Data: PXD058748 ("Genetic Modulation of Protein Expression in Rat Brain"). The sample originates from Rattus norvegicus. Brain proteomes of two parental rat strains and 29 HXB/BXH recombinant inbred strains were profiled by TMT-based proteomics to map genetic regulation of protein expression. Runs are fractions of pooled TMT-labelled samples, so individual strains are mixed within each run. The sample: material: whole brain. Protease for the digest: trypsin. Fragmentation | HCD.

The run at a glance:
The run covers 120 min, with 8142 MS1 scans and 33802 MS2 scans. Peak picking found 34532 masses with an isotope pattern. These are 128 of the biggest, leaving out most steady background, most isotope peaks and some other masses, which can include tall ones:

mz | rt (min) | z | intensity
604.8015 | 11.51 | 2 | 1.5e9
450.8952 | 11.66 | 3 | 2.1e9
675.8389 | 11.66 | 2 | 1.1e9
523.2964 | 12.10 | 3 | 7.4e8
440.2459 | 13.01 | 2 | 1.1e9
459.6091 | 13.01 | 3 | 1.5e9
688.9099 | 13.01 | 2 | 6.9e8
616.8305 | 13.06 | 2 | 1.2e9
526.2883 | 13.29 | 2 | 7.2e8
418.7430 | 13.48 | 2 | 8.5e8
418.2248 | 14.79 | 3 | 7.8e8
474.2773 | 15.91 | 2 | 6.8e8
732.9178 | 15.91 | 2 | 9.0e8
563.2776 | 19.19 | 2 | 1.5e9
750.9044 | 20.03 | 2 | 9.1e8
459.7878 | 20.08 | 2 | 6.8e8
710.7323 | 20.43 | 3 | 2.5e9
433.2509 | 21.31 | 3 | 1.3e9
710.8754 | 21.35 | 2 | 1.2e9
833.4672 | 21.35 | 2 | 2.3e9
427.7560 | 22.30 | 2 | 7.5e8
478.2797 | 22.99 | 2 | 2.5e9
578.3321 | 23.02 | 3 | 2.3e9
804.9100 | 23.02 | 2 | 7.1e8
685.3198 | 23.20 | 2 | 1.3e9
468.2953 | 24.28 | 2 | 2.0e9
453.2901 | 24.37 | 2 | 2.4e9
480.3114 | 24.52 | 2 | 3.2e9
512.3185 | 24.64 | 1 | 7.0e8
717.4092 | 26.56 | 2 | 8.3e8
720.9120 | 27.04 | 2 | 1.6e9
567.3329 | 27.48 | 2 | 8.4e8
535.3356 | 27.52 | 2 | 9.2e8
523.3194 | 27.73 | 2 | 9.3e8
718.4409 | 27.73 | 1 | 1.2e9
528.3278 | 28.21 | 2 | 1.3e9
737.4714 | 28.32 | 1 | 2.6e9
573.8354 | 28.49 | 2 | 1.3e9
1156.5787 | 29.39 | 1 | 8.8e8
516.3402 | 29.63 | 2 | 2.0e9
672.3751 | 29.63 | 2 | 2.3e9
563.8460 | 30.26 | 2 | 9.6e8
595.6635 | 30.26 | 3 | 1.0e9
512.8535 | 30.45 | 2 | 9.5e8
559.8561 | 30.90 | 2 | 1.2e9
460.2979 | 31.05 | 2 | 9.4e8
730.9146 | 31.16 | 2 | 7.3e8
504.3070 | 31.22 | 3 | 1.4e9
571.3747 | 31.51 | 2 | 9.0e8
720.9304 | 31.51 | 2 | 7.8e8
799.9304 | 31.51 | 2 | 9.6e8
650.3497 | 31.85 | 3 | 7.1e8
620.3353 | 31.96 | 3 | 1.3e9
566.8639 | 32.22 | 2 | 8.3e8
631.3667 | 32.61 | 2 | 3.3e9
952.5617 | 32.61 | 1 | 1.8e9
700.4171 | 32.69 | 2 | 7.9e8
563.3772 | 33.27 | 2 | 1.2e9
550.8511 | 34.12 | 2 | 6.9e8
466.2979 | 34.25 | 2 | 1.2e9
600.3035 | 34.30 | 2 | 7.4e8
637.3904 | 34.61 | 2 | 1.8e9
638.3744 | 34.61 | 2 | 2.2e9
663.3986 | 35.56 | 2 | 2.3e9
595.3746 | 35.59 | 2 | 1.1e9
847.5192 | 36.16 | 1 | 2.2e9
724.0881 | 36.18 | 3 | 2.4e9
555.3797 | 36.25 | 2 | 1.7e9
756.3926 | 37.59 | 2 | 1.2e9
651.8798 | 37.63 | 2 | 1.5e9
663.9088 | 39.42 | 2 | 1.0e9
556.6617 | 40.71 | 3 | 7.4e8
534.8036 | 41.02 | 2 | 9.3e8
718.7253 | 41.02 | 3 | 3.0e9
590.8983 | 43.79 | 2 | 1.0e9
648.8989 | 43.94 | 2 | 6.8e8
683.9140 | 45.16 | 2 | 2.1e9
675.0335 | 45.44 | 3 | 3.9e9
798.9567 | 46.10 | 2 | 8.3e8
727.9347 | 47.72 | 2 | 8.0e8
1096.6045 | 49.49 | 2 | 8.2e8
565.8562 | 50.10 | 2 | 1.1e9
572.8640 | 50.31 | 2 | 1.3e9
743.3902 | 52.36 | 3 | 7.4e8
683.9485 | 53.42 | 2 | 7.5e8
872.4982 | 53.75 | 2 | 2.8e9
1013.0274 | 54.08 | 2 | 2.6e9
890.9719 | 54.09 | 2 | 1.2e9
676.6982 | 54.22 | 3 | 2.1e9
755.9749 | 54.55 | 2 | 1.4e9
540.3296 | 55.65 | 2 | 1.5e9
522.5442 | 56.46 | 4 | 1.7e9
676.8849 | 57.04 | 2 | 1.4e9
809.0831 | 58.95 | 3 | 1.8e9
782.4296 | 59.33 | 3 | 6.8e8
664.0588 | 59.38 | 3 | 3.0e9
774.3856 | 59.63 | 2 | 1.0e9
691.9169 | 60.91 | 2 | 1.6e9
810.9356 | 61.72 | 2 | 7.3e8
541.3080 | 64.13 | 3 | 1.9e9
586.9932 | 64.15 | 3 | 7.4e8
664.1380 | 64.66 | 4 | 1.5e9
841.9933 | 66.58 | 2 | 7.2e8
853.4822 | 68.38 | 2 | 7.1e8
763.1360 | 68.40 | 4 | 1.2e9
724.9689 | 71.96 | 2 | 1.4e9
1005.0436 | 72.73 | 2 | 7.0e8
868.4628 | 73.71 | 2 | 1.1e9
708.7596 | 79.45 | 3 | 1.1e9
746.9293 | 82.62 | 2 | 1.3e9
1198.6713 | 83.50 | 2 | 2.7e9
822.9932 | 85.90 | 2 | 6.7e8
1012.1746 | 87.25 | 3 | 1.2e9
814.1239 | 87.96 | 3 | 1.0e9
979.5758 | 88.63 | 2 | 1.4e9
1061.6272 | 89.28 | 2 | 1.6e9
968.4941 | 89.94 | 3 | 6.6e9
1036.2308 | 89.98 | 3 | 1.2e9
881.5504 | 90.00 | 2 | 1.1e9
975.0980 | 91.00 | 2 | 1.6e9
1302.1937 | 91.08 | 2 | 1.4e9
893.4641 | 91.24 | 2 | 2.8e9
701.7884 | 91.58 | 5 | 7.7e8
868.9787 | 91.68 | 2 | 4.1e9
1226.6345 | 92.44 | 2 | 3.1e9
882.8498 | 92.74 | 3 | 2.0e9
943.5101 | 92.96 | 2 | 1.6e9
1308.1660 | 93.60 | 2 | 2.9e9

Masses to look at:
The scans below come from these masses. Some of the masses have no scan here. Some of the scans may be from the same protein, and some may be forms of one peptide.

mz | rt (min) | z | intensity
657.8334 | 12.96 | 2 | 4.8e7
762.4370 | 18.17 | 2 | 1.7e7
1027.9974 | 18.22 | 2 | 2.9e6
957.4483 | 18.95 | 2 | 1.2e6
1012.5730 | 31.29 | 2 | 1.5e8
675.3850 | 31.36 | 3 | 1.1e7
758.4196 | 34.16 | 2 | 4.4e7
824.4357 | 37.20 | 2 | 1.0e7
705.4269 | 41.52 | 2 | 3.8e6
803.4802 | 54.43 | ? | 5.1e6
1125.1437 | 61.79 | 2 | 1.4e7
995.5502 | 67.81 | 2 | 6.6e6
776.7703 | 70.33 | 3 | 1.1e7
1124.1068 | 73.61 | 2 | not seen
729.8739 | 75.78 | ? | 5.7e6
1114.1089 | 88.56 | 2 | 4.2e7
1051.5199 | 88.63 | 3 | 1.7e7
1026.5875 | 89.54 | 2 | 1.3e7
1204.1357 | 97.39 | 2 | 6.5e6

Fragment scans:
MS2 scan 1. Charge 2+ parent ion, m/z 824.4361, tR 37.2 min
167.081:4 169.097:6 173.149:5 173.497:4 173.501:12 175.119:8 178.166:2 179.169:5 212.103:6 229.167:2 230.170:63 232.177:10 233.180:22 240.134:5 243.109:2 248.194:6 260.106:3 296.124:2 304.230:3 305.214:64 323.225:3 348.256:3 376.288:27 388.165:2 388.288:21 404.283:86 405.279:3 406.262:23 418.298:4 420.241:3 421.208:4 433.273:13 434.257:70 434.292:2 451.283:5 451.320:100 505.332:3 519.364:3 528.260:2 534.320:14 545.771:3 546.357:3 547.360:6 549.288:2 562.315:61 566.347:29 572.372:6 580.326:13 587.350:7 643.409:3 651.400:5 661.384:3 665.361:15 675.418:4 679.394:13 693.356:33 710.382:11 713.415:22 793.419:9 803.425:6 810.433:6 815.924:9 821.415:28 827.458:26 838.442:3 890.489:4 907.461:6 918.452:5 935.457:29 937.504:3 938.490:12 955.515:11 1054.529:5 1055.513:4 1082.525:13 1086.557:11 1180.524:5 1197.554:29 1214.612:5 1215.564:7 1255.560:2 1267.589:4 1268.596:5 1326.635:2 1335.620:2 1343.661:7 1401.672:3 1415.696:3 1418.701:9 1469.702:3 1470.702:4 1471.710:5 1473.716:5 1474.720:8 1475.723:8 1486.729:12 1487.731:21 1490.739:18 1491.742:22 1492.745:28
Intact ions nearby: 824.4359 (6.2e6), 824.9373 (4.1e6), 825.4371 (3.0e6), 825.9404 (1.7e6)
Proposed peptide: (+304.21)-EQMQNFDK(+304.21)
Match probability: 99%
Fragment annotation: 243.109 [internal QN], 260.106 [internal QM], 305.214 [cleaved tag], 388.165 [internal QMQ], 406.262 [a1], 434.257 [b1], 434.292 [y1-NH3], 451.320 [y1], 534.320 [a2], 562.315 [b2], 566.347 [y2], 665.361 [a3], 693.356 [b3], 713.415 [y3], 793.419 [a4], 810.433 [y4-NH3], 815.924 [precursor-NH3++], 821.415 [b4], 827.458 [y4], 907.461 [a5], 935.457 [b5], 937.504 [y5-H2O], 938.490 [y5-NH3], 955.515 [y5], 1054.529 [a6], 1082.525 [b6], 1086.557 [y6], 1180.524 [b7-NH3], 1197.554 [b7], 1214.612 [y7]

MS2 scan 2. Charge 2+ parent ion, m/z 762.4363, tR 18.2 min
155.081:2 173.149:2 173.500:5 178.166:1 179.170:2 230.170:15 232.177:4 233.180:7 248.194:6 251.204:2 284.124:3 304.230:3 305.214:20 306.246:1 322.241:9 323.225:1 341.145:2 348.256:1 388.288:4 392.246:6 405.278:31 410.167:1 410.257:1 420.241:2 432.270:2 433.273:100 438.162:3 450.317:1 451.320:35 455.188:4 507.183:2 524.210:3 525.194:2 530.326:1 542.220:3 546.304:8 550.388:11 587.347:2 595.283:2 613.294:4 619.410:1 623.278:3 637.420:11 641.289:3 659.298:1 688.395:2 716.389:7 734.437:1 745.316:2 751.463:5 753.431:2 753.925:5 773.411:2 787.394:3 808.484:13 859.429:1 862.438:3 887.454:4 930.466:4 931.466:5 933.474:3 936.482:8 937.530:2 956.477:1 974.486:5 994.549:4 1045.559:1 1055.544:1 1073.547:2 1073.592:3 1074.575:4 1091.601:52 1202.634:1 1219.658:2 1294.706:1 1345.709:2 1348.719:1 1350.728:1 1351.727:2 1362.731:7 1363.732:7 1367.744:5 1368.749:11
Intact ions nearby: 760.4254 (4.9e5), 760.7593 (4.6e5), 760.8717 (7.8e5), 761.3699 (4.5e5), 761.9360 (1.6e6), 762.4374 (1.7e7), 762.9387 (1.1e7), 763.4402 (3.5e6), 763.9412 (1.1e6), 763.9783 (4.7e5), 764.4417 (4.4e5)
Proposed peptide: (+304.21)-QPGEGNSVK(+304.21)
Match probability: 99%
Fragment annotation: 155.081 [internal PG], 284.124 [internal PGE], 305.214 [cleaved tag], 341.145 [internal PGEG], 405.278 [a1], 433.273 [b1], 451.320 [y1], 455.188 [internal PGEGN], 530.326 [b2], 542.220 [internal PGEGNS], 546.304 [y8++], 550.388 [y2], 587.347 [b3], 619.410 [y3-H2O], 637.420 [y3], 688.395 [a4], 716.389 [b4], 734.437 [y4-NH3], 751.463 [y4], 753.431 [precursor-H2O++], 753.925 [precursor-NH3++], 773.411 [b5], 808.484 [y5], 887.454 [b6], 937.530 [y6], 956.477 [b7-H2O], 974.486 [b7], 994.549 [y7], 1045.559 [a8], 1055.544 [b8-H2O], 1073.547 [b8], 1073.592 [y8-H2O], 1074.575 [y8-NH3], 1091.601 [y8]

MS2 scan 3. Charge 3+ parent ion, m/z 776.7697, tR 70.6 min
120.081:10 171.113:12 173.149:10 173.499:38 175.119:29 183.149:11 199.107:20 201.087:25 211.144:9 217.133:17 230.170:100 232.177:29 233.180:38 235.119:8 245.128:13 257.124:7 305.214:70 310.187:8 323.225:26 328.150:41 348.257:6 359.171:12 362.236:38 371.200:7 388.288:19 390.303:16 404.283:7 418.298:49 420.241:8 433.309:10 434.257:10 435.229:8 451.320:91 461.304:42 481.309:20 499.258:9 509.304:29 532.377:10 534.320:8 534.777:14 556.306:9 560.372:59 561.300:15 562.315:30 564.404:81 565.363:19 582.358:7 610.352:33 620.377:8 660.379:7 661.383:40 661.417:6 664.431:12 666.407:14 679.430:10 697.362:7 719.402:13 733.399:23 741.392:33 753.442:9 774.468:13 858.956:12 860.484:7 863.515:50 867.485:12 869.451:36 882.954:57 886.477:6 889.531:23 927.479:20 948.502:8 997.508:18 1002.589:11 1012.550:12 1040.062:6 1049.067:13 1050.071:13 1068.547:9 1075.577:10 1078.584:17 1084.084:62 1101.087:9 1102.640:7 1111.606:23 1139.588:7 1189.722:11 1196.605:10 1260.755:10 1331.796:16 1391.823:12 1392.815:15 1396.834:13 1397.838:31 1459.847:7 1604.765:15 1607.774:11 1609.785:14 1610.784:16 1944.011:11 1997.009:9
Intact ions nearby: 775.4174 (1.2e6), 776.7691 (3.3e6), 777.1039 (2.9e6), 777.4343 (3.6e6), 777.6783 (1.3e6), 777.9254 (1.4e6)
Proposed peptide: (+304.21)-GFTMQQAAGLRPSDLK(+304.21)
Match probability: 99%
Fragment annotation: 120.081 [immonium F], 305.214 [cleaved tag], 362.236 [b1], 433.309 [y1-H2O], 451.320 [y1], 481.309 [a2], 509.304 [b2], 564.404 [y2], 582.358 [a3], 610.352 [b3], 661.417 [y3-H2O], 666.407 [y10++], 679.430 [y3], 733.399 [b11++], 741.392 [b4], 863.515 [y5], 869.451 [b5], 882.954 [b14++], 997.508 [b6], 1002.589 [y6-NH3], 1068.547 [b7], 1139.588 [b8], 1189.722 [y8], 1196.605 [b9], 1260.755 [y9], 1331.796 [y10], 1459.847 [y11]

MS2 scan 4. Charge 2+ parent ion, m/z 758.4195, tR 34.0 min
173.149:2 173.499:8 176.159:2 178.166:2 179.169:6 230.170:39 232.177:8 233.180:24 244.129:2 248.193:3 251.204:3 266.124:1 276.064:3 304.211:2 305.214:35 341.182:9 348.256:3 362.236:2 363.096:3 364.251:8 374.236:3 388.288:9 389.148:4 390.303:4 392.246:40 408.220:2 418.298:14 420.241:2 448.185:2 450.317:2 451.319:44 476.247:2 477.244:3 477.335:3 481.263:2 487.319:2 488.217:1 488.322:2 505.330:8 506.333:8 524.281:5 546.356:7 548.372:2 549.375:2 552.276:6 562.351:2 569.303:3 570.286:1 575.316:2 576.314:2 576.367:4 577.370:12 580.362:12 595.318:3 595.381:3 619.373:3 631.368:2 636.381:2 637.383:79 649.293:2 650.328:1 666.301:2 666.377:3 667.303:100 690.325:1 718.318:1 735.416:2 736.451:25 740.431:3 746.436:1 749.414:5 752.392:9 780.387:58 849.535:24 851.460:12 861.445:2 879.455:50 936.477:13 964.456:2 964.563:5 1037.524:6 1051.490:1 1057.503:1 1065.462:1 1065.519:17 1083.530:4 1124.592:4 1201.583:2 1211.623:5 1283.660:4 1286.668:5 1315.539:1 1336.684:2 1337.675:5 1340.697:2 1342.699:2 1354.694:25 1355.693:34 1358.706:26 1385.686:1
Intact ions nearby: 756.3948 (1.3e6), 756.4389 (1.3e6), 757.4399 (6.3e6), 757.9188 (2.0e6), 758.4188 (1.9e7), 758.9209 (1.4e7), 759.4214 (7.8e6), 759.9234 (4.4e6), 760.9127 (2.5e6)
Proposed peptide: (+304.21)-SC(+57.02)DLVGEK(+304.21)
Match probability: 99%
Fragment annotation: 276.064 [internal C(+57.02)D], 305.214 [cleaved tag], 364.251 [a1], 389.148 [internal C(+57.02)DL], 392.246 [b1], 451.319 [y1], 488.217 [internal C(+57.02)DLV], 524.281 [a2], 552.276 [b2], 562.351 [y2-H2O], 580.362 [y2], 619.373 [y3-H2O], 637.383 [y3], 649.293 [b3-H2O], 667.303 [b3], 736.451 [y4], 749.414 [precursor-H2O++], 752.392 [a4], 780.387 [b4], 849.535 [y5], 851.460 [a5], 861.445 [b5-H2O], 879.455 [b5], 936.477 [b6], 964.563 [y6], 1037.524 [a7], 1065.519 [b7], 1124.592 [y7]

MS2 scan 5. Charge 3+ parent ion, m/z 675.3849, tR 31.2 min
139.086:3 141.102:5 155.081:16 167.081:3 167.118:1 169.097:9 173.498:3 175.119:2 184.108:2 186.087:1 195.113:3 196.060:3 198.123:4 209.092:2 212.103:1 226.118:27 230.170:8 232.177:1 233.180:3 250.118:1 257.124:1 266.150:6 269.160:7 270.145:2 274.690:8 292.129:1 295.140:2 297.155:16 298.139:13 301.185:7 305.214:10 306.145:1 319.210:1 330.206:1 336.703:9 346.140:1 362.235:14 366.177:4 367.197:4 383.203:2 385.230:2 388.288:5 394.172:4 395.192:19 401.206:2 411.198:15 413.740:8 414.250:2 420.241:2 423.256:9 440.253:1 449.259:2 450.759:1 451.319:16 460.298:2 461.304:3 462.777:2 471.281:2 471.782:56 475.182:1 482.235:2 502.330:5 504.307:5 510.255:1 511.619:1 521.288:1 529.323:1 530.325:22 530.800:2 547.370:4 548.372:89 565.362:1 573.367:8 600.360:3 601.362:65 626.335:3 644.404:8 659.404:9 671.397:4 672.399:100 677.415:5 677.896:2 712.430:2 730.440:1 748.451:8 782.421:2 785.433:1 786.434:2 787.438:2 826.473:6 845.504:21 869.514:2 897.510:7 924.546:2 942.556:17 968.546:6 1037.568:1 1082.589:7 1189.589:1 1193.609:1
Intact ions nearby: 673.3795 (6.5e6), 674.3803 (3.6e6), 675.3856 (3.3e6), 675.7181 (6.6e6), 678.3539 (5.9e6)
Proposed peptide: (+304.21)-GPAAAPGAANPPAEPK(+304.21)
Match probability: 99%
Fragment annotation: 141.102 [internal PA-CO], 155.081 [internal PG], 167.118 [internal PP-CO], 169.097 [internal PA], 184.108 [internal NP-CO], 186.087 [internal AN], 195.113 [internal PP], 212.103 [internal NP], 226.118 [internal APG], 257.124 [internal AAN], 266.150 [internal PPA], 274.690 [y2++], 297.155 [internal AAPG], 298.139 [internal PAE], 305.214 [cleaved tag], 330.206 [y3-H2O++], 362.235 [b1], 395.192 [internal PPAE], 411.198 [internal PGAAN], 414.250 [y5-H2O++], 423.256 [y5++], 451.319 [y1], 462.777 [y6-H2O++], 471.782 [y6++], 502.330 [a3], 530.325 [b3], 548.372 [y2], 573.367 [a4], 601.362 [b4], 644.404 [a5], 659.404 [y3-H2O], 672.399 [b5], 677.415 [y3], 730.440 [y4-H2O], 748.451 [y4], 826.473 [b7], 845.504 [y5], 869.514 [a8], 897.510 [b8], 924.546 [y6-H2O], 942.556 [y6], 968.546 [b9], 1082.589 [b10]

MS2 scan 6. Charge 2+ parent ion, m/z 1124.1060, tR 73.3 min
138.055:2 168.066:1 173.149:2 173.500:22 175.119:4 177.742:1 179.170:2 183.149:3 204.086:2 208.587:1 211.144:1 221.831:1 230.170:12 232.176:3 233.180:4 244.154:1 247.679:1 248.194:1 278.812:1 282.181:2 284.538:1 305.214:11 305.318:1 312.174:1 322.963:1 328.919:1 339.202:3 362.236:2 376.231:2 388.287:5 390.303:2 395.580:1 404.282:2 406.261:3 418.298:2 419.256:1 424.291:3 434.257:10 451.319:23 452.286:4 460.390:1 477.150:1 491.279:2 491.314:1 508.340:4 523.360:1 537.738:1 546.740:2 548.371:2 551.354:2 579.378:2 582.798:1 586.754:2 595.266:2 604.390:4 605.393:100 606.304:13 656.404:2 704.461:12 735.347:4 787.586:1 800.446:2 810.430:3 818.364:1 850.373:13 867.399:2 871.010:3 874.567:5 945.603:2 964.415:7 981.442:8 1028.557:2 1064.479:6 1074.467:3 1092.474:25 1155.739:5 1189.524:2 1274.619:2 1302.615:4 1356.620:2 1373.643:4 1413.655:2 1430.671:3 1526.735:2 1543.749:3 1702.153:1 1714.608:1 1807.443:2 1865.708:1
Proposed peptide: (+304.21)-EGDEDNQPLAGLVPGK(+304.21)
Match probability: 99%
Fragment annotation: 183.149 [internal PL-CO], 211.144 [internal PL], 282.181 [internal PLA], 305.214 [cleaved tag], 339.202 [internal QPL], 406.261 [a1], 434.257 [b1], 451.319 [y1], 452.286 [internal PLAGL], 491.279 [b2], 491.314 [y2-NH3], 508.340 [y2], 551.354 [internal PLAGLV], 605.393 [y3], 606.304 [b3], 704.461 [y4], 735.347 [b4], 850.373 [b5], 874.567 [y6], 945.603 [y7], 964.415 [b6], 1064.479 [a7], 1074.467 [b7-H2O], 1092.474 [b7], 1155.739 [y9], 1189.524 [b8], 1274.619 [a9], 1302.615 [b9], 1356.620 [b10-NH3], 1373.643 [b10], 1413.655 [b11-NH3], 1430.671 [b11], 1526.735 [b12-NH3], 1543.749 [b12]

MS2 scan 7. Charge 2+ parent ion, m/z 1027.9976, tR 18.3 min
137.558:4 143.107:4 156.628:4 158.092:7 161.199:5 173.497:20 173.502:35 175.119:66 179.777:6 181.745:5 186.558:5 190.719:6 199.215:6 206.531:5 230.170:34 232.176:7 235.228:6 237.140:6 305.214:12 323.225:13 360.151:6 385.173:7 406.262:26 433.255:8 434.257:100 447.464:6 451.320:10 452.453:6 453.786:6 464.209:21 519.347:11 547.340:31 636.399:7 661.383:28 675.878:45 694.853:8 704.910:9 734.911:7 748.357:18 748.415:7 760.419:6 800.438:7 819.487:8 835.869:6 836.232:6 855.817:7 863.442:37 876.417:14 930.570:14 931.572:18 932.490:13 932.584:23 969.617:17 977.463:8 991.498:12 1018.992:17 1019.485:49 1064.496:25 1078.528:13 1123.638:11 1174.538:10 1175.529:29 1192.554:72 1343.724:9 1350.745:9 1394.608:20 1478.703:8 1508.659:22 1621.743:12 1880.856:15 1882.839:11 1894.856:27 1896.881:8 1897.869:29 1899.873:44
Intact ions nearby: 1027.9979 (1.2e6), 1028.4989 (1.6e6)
Proposed peptide: (+304.21)-EINSDQSTQGNISSDR
Match probability: 99%
Fragment annotation: 158.092 [y1-NH3], 175.119 [y1], 305.214 [cleaved tag], 360.151 [y3-NH3], 406.262 [a1], 434.257 [b1], 464.209 [y4], 519.347 [a2], 547.340 [b2], 661.383 [b3], 748.357 [y7], 748.415 [b4], 863.442 [b5], 876.417 [y8], 977.463 [y9], 991.498 [b6], 1018.992 [precursor-H2O++], 1019.485 [precursor-NH3++], 1064.496 [y10], 1078.528 [b7], 1174.538 [y11-H2O], 1175.529 [y11-NH3], 1192.554 [y11], 1394.608 [y13], 1478.703 [b11], 1508.659 [y14], 1621.743 [y15]

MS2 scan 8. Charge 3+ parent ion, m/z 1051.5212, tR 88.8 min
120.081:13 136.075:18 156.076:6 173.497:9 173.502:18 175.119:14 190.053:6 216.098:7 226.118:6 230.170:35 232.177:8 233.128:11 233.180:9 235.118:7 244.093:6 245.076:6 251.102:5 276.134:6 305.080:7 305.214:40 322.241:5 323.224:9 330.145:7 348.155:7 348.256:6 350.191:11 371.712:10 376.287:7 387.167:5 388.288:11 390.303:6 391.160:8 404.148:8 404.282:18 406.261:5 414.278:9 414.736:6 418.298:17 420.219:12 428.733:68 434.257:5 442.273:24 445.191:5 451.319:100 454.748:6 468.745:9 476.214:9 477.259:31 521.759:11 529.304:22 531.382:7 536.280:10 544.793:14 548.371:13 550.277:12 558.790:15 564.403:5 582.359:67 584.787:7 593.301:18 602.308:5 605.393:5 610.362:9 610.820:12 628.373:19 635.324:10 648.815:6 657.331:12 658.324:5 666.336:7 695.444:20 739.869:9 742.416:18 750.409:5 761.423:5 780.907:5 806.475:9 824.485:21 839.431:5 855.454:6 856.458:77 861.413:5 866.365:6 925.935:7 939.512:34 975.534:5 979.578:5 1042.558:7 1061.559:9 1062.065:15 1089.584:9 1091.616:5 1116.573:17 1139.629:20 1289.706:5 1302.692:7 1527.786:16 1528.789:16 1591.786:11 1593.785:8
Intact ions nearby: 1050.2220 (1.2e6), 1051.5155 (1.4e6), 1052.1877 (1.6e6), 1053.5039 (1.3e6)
Proposed peptide: (+304.21)-HSVNNPYSQFQDEYSLDEIMK(+304.21)
Match probability: 99%
Fragment annotation: 120.081 [immonium F], 136.075 [immonium Y], 216.098 [internal SQ], 244.093 [internal QD], 245.076 [internal DE], 251.102 [internal YS], 276.134 [internal QF], 305.214 [cleaved tag], 330.145 [internal PYS-H2O], 348.155 [internal PYS], 371.712 [b4++], 391.160 [internal FQD], 414.278 [a1], 420.219 [b5-NH3++], 428.733 [b5++], 442.273 [b1], 445.191 [internal SLDE], 451.319 [y1], 468.745 [b6-NH3++], 476.214 [internal PYSQ], 477.259 [b6++], 529.304 [b2], 550.277 [b7-NH3++], 558.790 [b7++], 582.359 [y2], 593.301 [b8-H2O++], 602.308 [b8++], 610.362 [b3-H2O], 628.373 [b3], 657.331 [b9-H2O++], 666.336 [b9++], 695.444 [y3], 739.869 [b10++], 742.416 [b4], 806.475 [y4-H2O], 824.485 [y4], 839.431 [b5-NH3], 856.458 [b5], 861.413 [b12++], 925.935 [b13++], 939.512 [y5], 1116.573 [b7], 1139.629 [y7], 1302.692 [y8]

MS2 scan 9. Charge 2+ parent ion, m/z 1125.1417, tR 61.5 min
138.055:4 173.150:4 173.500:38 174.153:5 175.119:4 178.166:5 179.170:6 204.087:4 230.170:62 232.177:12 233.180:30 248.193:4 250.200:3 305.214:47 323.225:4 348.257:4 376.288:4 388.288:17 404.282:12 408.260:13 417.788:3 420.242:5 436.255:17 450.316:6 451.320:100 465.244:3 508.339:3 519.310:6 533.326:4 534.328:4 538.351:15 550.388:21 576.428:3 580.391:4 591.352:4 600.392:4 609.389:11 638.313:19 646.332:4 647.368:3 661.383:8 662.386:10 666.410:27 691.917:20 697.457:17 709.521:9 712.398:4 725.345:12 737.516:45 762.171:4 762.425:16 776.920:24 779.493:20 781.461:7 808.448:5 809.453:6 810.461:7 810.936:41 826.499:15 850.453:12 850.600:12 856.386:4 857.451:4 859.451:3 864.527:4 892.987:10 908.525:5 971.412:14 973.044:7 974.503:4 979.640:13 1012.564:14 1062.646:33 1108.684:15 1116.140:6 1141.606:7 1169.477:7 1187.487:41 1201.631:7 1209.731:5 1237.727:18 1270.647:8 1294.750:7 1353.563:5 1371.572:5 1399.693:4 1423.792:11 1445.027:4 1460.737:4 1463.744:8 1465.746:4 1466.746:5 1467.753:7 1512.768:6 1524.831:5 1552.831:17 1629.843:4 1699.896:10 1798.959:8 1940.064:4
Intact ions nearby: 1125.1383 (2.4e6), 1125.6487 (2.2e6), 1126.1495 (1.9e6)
Proposed peptide: (+304.21)-K(+304.21)LEEEGEEFVK(+304.21)
Match probability: 99%
Fragment annotation: 305.214 [cleaved tag], 451.320 [y1], 550.388 [y2], 697.457 [y3], 709.521 [a1], 712.398 [b7++], 737.516 [b1], 776.920 [b8++], 826.499 [y4], 850.453 [b9++], 850.600 [b2], 979.640 [b3], 1012.564 [y6], 1108.684 [b4], 1116.140 [precursor-H2O++], 1141.606 [y7], 1209.731 [a5], 1237.727 [b5], 1270.647 [y8], 1294.750 [b6], 1399.693 [y9], 1423.792 [b7], 1512.768 [y10], 1524.831 [a8], 1552.831 [b8], 1699.896 [b9], 1798.959 [b10]
Likely interfering peptide: (+304.21)-MSDSMDTDPSVLGASK(+304.21), charge 2, m/z 1125.07; its peaks: 538.351 [y2], 609.389 [y3], 638.313 [b3], 666.410 [y4], 725.345 [b4], 779.493 [y5], 856.386 [b5], 971.412 [b6], 1062.646 [y8], 1187.487 [b8], 1371.572 [b10]

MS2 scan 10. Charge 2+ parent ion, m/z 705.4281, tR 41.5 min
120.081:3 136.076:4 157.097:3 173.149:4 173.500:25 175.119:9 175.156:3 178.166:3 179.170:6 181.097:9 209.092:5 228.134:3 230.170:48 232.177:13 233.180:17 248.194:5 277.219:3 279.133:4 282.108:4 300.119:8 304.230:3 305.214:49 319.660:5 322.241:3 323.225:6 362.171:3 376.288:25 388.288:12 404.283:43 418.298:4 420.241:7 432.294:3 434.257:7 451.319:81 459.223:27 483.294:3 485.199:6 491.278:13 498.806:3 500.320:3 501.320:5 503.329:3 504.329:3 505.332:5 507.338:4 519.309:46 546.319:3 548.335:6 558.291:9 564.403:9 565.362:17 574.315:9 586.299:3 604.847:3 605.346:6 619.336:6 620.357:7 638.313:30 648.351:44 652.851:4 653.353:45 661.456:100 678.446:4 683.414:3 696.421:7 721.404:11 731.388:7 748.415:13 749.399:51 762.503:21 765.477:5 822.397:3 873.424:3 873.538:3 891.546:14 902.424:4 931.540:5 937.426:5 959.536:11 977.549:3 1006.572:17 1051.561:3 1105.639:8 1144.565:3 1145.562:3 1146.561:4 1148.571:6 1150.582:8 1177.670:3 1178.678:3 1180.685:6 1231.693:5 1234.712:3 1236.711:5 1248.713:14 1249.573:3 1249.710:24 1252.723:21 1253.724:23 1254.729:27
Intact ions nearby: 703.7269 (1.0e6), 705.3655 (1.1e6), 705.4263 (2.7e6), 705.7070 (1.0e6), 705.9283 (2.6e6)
Proposed peptide: (+304.21)-VDETPLK(+304.21)
Match probability: 99%
Fragment annotation: 305.214 [cleaved tag], 376.288 [a1], 404.283 [b1], 451.319 [y1], 519.309 [b2], 564.403 [y2], 620.357 [a3], 648.351 [b3], 661.456 [y3], 696.421 [precursor-H2O++], 721.404 [a4], 731.388 [b4-H2O], 749.399 [b4], 762.503 [y4], 873.538 [y5-H2O], 891.546 [y5], 931.540 [a6], 959.536 [b6], 1006.572 [y6]

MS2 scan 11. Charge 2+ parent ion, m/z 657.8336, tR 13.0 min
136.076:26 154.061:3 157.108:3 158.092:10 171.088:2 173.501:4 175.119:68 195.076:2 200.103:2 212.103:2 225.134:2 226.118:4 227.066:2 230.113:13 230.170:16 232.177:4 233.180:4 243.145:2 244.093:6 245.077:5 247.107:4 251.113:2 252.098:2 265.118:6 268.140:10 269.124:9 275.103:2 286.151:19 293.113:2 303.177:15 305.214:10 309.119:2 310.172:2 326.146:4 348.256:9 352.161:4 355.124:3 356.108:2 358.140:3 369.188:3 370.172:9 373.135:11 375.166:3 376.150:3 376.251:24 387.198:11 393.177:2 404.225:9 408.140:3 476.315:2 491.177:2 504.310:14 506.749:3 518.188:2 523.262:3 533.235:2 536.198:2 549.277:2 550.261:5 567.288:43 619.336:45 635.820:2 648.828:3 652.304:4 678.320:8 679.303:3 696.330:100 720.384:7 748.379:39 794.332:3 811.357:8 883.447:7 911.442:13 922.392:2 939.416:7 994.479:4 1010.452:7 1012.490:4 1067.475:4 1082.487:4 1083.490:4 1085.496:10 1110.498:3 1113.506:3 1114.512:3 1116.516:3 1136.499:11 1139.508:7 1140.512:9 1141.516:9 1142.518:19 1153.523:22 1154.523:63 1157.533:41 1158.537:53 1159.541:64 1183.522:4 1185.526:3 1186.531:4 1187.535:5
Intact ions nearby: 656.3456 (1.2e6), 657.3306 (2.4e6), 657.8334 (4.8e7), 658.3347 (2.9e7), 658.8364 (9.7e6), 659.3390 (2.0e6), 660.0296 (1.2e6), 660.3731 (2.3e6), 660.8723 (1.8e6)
Proposed peptide: (+304.21)-AQDEYTQR
Match probability: 99%
Fragment annotation: 136.076 [immonium Y], 157.108 [y1-H2O], 158.092 [y1-NH3], 175.119 [y1], 212.103 [internal TQ-H2O], 227.066 [internal DE-H2O], 230.113 [internal TQ], 244.093 [internal QD], 245.077 [internal DE], 247.107 [internal YT-H2O], 265.118 [internal YT], 275.103 [internal EY-H2O], 286.151 [y2-NH3], 293.113 [internal EY], 303.177 [y2], 305.214 [cleaved tag], 348.256 [a1], 355.124 [internal QDE-H2O], 373.135 [internal QDE], 375.166 [internal YTQ-H2O], 376.251 [b1], 387.198 [y3-NH3], 393.177 [internal YTQ], 404.225 [y3], 408.140 [internal DEY], 476.315 [a2], 504.310 [b2], 536.198 [internal QDEY], 549.277 [y4-H2O], 550.261 [y4-NH3], 567.288 [y4], 619.336 [b3], 648.828 [precursor-H2O++], 678.320 [y5-H2O], 679.303 [y5-NH3], 696.330 [y5], 720.384 [a4], 748.379 [b4], 794.332 [y6-NH3], 811.357 [y6], 883.447 [a5], 911.442 [b5], 922.392 [y7-NH3], 939.416 [y7], 994.479 [b6-H2O], 1012.490 [b6]

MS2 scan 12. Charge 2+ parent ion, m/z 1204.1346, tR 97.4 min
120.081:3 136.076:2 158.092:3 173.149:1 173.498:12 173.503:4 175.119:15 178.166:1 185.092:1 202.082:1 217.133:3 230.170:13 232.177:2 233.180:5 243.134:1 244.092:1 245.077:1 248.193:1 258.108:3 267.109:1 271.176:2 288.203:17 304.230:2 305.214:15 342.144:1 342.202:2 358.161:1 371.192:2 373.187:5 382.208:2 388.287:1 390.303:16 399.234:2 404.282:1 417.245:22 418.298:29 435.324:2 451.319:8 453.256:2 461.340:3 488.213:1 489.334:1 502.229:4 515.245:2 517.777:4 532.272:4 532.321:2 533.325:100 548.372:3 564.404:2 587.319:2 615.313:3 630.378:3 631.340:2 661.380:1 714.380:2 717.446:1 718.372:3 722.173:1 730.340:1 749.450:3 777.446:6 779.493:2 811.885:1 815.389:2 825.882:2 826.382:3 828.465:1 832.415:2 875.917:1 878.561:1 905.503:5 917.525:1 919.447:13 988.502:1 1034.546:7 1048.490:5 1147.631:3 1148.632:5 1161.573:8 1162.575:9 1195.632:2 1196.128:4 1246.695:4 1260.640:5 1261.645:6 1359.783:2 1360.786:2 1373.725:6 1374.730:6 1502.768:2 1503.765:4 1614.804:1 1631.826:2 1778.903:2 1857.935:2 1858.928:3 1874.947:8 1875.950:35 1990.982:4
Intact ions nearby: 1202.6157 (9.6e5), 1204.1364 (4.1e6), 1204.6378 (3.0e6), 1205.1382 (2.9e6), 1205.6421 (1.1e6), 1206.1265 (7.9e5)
Proposed peptide: (+304.21)-LDPFQELVLESNSVDELR
Match probability: 99%
Fragment annotation: 120.081 [immonium F], 158.092 [y1-NH3], 175.119 [y1], 202.082 [internal SN], 243.134 [internal EL], 245.077 [internal DE], 258.108 [internal QE], 271.176 [y2-NH3], 288.203 [y2], 305.214 [cleaved tag], 342.202 [internal ELV], 358.161 [internal DEL], 371.192 [internal QEL], 373.187 [internal PFQ], 390.303 [a1], 399.234 [y3-H2O], 417.245 [y3], 418.298 [b1], 488.213 [internal DPFQ], 502.229 [internal PFQE], 515.245 [y4-NH3], 532.272 [y4], 533.325 [b2], 615.313 [internal PFQEL], 630.378 [b3], 631.340 [y5], 714.380 [internal PFQELV], 718.372 [y6], 749.450 [a4], 777.446 [b4], 815.389 [y7-NH3], 832.415 [y7], 905.503 [b5], 919.447 [y8], 1034.546 [b6], 1048.490 [y9], 1147.631 [b7], 1161.573 [y10], 1162.575 [y10 13C], 1195.632 [precursor-NH3++], 1196.128 [precursor-NH3++ 13C], 1246.695 [b8], 1260.640 [y11], 1261.645 [y11 13C], 1359.783 [b9], 1360.786 [b9 13C], 1373.725 [y12], 1374.730 [y12 13C], 1502.768 [y13], 1503.765 [y13 13C], 1857.935 [y16-NH3], 1858.928 [y16-NH3 13C], 1874.947 [y16]

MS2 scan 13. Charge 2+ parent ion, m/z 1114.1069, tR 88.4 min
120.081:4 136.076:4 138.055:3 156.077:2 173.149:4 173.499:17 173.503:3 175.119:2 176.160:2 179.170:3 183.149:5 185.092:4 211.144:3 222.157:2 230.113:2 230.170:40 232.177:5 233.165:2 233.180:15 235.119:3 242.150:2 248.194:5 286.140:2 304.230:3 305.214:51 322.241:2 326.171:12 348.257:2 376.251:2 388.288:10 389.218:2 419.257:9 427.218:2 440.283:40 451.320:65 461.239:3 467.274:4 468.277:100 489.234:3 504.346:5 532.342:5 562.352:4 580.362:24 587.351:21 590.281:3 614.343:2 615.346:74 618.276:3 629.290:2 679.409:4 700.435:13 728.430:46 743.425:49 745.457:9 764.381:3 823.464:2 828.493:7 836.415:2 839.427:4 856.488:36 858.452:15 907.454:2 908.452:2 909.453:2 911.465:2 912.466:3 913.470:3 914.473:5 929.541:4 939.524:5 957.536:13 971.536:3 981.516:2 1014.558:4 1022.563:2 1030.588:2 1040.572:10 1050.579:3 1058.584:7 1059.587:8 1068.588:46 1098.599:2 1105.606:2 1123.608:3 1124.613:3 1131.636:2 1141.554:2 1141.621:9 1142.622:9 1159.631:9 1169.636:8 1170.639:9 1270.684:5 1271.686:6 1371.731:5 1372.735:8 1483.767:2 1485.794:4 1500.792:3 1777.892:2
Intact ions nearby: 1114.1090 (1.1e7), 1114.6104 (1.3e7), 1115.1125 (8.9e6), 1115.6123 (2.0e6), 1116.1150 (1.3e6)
Proposed peptide: (+304.21)-YFLQTTTPLDYEK(+304.21)
Match probability: 99%
Fragment annotation: 120.081 [immonium F], 136.076 [immonium Y], 183.149 [internal PL-CO], 211.144 [internal PL], 230.113 [internal QT], 242.150 [internal LQ], 305.214 [cleaved tag], 326.171 [internal PLD], 389.218 [internal FLQ], 427.218 [internal TPLD], 440.283 [a1], 451.320 [y1], 468.277 [b1], 489.234 [internal PLDY], 562.352 [y2-H2O], 580.362 [y2], 587.351 [a2], 615.346 [b2], 618.276 [internal PLDYE], 700.435 [a3], 728.430 [b3], 743.425 [y3], 828.493 [a4], 856.488 [b4], 858.452 [y4], 929.541 [a5], 939.524 [b5-H2O], 957.536 [b5], 971.536 [y5], 1030.588 [a6], 1040.572 [b6-H2O], 1050.579 [y6-H2O], 1058.584 [b6], 1059.587 [b6 13C], 1068.588 [y6], 1105.606 [precursor-NH3++], 1131.636 [a7], 1141.621 [b7-H2O], 1142.622 [b7-H2O 13C], 1159.631 [b7], 1169.636 [y7], 1170.639 [y7 13C], 1270.684 [y8], 1271.686 [y8 13C], 1371.731 [y9], 1372.735 [y9 13C]

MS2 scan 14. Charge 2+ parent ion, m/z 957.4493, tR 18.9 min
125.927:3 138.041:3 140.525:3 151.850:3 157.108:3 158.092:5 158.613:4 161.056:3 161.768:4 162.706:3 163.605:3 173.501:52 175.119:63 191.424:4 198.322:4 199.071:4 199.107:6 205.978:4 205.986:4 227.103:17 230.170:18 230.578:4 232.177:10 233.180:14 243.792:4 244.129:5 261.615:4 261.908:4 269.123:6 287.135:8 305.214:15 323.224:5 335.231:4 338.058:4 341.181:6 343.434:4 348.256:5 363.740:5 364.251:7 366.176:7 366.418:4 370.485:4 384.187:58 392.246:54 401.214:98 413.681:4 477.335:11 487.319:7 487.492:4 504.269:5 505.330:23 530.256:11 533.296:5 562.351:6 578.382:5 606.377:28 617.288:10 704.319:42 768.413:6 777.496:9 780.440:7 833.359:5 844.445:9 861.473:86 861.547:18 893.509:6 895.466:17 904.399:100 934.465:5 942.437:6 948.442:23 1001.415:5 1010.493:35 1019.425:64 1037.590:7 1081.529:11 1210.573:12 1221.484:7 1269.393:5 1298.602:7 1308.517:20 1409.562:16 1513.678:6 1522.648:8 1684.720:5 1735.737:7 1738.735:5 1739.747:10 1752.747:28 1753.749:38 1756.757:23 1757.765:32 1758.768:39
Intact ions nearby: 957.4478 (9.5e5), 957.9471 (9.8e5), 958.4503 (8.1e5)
Proposed peptide: (+304.21)-SLTSSDDAESSEPER
Match probability: 99%
Fragment annotation: 157.108 [y1-H2O], 158.092 [y1-NH3], 175.119 [y1], 199.107 [internal EP-CO], 227.103 [internal EP], 287.135 [y2-NH3], 305.214 [cleaved tag], 364.251 [a1], 384.187 [y3-NH3], 392.246 [b1], 401.214 [y3], 477.335 [a2], 487.319 [b2-H2O], 505.330 [b2], 530.256 [y4], 578.382 [a3], 606.377 [b3], 617.288 [y5], 704.319 [y6], 780.440 [b5], 833.359 [y7], 895.466 [b6], 904.399 [y8], 948.442 [precursor-H2O++], 1001.415 [y9-H2O], 1010.493 [b7], 1019.425 [y9], 1081.529 [b8], 1210.573 [b9], 1221.484 [y11], 1308.517 [y12], 1409.562 [y13], 1513.678 [b12], 1522.648 [y14]

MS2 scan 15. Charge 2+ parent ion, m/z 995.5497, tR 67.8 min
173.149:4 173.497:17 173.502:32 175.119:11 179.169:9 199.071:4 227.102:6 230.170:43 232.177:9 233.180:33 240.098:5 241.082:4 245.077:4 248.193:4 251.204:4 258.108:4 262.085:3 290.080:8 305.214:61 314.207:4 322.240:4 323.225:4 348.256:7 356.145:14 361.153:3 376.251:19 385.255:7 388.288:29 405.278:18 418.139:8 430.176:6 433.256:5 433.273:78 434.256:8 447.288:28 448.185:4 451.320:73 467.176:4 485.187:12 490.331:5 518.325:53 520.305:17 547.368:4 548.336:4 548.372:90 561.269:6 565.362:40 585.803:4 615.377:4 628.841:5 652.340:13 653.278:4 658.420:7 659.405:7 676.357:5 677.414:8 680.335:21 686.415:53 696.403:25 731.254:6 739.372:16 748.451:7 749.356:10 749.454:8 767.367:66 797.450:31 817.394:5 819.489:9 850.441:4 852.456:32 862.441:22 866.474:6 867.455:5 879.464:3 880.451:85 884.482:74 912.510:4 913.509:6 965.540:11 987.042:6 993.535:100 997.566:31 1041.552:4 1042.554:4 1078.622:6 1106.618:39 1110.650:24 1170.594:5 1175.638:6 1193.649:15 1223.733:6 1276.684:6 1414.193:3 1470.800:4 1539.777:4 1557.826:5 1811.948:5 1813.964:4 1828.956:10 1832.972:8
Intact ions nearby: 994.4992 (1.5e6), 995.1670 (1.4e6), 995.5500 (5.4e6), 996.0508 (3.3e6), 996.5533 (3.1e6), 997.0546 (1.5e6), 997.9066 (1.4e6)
Proposed peptide: (+304.21)-QSC(+57.02)SILISTMNK(+304.21)
Match probability: 99%
Fragment annotation: 305.214 [cleaved tag], 314.207 [internal SIL], 361.153 [internal C(+57.02)SI], 405.278 [a1], 433.273 [b1], 448.185 [internal SC(+57.02)SI], 451.320 [y1], 520.305 [b2], 548.336 [y2-NH3], 565.362 [y2], 652.340 [a3], 680.335 [b3], 696.403 [y3], 739.372 [a4], 749.356 [b4-H2O], 767.367 [b4], 797.450 [y4], 852.456 [a5], 862.441 [b5-H2O], 866.474 [y5-H2O], 867.455 [y5-NH3], 880.451 [b5], 884.482 [y5], 965.540 [a6], 987.042 [precursor-NH3++], 993.535 [b6], 997.566 [y6], 1078.622 [a7], 1106.618 [b7], 1110.650 [y7], 1175.638 [b8-H2O], 1193.649 [b8], 1223.733 [y8], 1276.684 [b9-H2O], 1470.800 [y10], 1539.777 [b11], 1557.826 [y11]

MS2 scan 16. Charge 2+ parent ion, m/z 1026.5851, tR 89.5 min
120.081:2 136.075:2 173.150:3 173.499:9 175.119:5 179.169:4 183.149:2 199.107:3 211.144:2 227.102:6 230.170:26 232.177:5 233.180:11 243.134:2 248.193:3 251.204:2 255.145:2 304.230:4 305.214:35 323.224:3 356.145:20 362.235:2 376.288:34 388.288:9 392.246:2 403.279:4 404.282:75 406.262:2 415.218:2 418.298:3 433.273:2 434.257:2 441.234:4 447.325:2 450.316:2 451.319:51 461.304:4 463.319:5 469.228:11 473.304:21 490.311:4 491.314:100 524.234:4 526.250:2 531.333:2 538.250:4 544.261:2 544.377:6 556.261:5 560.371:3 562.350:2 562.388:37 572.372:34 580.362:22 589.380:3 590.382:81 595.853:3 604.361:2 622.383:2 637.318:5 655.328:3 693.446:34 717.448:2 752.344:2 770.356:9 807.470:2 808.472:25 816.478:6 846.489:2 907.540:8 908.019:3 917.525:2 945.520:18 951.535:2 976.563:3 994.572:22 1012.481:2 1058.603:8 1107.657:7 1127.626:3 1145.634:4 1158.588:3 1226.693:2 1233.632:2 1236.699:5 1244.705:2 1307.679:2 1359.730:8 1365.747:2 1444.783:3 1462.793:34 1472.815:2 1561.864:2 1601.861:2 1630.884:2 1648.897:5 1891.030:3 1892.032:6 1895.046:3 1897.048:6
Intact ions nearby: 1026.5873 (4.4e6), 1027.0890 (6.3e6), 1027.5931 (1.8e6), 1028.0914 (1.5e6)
Proposed peptide: (+304.21)-VSVPEEISVDLEK(+304.21)
Match probability: 99%
Fragment annotation: 199.107 [internal PE-CO], 227.102 [internal PE], 243.134 [internal EI], 305.214 [cleaved tag], 356.145 [internal PEE], 376.288 [a1], 404.282 [b1], 415.218 [internal ISVD], 451.319 [y1], 463.319 [a2], 469.228 [internal PEEI], 473.304 [b2-H2O], 491.314 [b2], 556.261 [internal PEEIS], 562.350 [y2-H2O], 562.388 [a3], 572.372 [b3-H2O], 580.362 [y2], 590.382 [b3], 655.328 [internal PEEISV], 693.446 [y3], 808.472 [y4], 816.478 [b5], 907.540 [y5], 917.525 [a6], 945.520 [b6], 976.563 [y6-H2O], 994.572 [y6], 1058.603 [b7], 1107.657 [y7], 1127.626 [b8-H2O], 1145.634 [b8], 1226.693 [b9-H2O], 1236.699 [y8], 1244.705 [b9], 1359.730 [b10], 1365.747 [y9], 1444.783 [y10-H2O], 1462.793 [y10], 1472.815 [b11], 1561.864 [y11], 1601.861 [b12], 1630.884 [y12-H2O], 1648.897 [y12]

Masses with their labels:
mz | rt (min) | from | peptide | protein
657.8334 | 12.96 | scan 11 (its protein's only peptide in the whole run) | (+304.21)-AQDEYTQR | Sv2c (rests on one peptide)
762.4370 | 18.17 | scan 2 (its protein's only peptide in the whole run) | (+304.21)-QPGEGNSVK(+304.21) | Akap7 (rests on one peptide)
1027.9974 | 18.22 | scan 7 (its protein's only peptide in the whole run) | (+304.21)-EINSDQSTQGNISSDR | Pds5a (rests on one peptide)
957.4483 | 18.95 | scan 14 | (+304.21)-SLTSSDDAESSEPER | Bod1l1
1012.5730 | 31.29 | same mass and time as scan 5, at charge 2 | (+304.21)-GPAAAPGAANPPAEPK(+304.21) | Ubqln2
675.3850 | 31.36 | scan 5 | (+304.21)-GPAAAPGAANPPAEPK(+304.21) | Ubqln2
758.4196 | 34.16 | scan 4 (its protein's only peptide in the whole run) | (+304.21)-SC(+57.02)DLVGEK(+304.21) | M6pr (rests on one peptide)
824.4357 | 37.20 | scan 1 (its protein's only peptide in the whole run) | (+304.21)-EQMQNFDK(+304.21) | Dennd5b (rests on one peptide)
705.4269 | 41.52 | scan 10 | (+304.21)-VDETPLK(+304.21) | Bod1l1
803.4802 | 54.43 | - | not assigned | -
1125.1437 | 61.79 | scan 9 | (+304.21)-K(+304.21)LEEEGEEFVK(+304.21) | Scp2
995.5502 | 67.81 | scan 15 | (+304.21)-QSC(+57.02)SILISTMNK(+304.21) | Dctn1
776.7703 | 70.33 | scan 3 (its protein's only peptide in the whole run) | (+304.21)-GFTMQQAAGLRPSDLK(+304.21) | Rlbp1 (rests on one peptide)
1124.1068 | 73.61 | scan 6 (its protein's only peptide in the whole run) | (+304.21)-EGDEDNQPLAGLVPGK(+304.21) | Pals1 (rests on one peptide)
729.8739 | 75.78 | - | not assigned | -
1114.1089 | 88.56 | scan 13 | (+304.21)-YFLQTTTPLDYEK(+304.21) | Pcdh1
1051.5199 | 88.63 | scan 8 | (+304.21)-HSVNNPYSQFQDEYSLDEIMK(+304.21) | Scp2
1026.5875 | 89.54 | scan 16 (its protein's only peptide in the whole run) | (+304.21)-VSVPEEISVDLEK(+304.21) | Arhgef12 (rests on one peptide)
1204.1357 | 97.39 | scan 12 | (+304.21)-LDPFQELVLESNSVDELR | Usp47

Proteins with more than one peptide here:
- Scans 8 and 9: 2 peptides of Sterol carrier protein 2 (Scp2, P11915). These scans cover residues 191-211 and 443-453 of its 547 residues.
- Scans 10 and 14: 2 peptides of Biorientation of chromosomes in cell division 1-like 1 (Bod1l1, M0RC54). These scans cover residues 2895-2909 and 3029-3035 of its 3039 residues.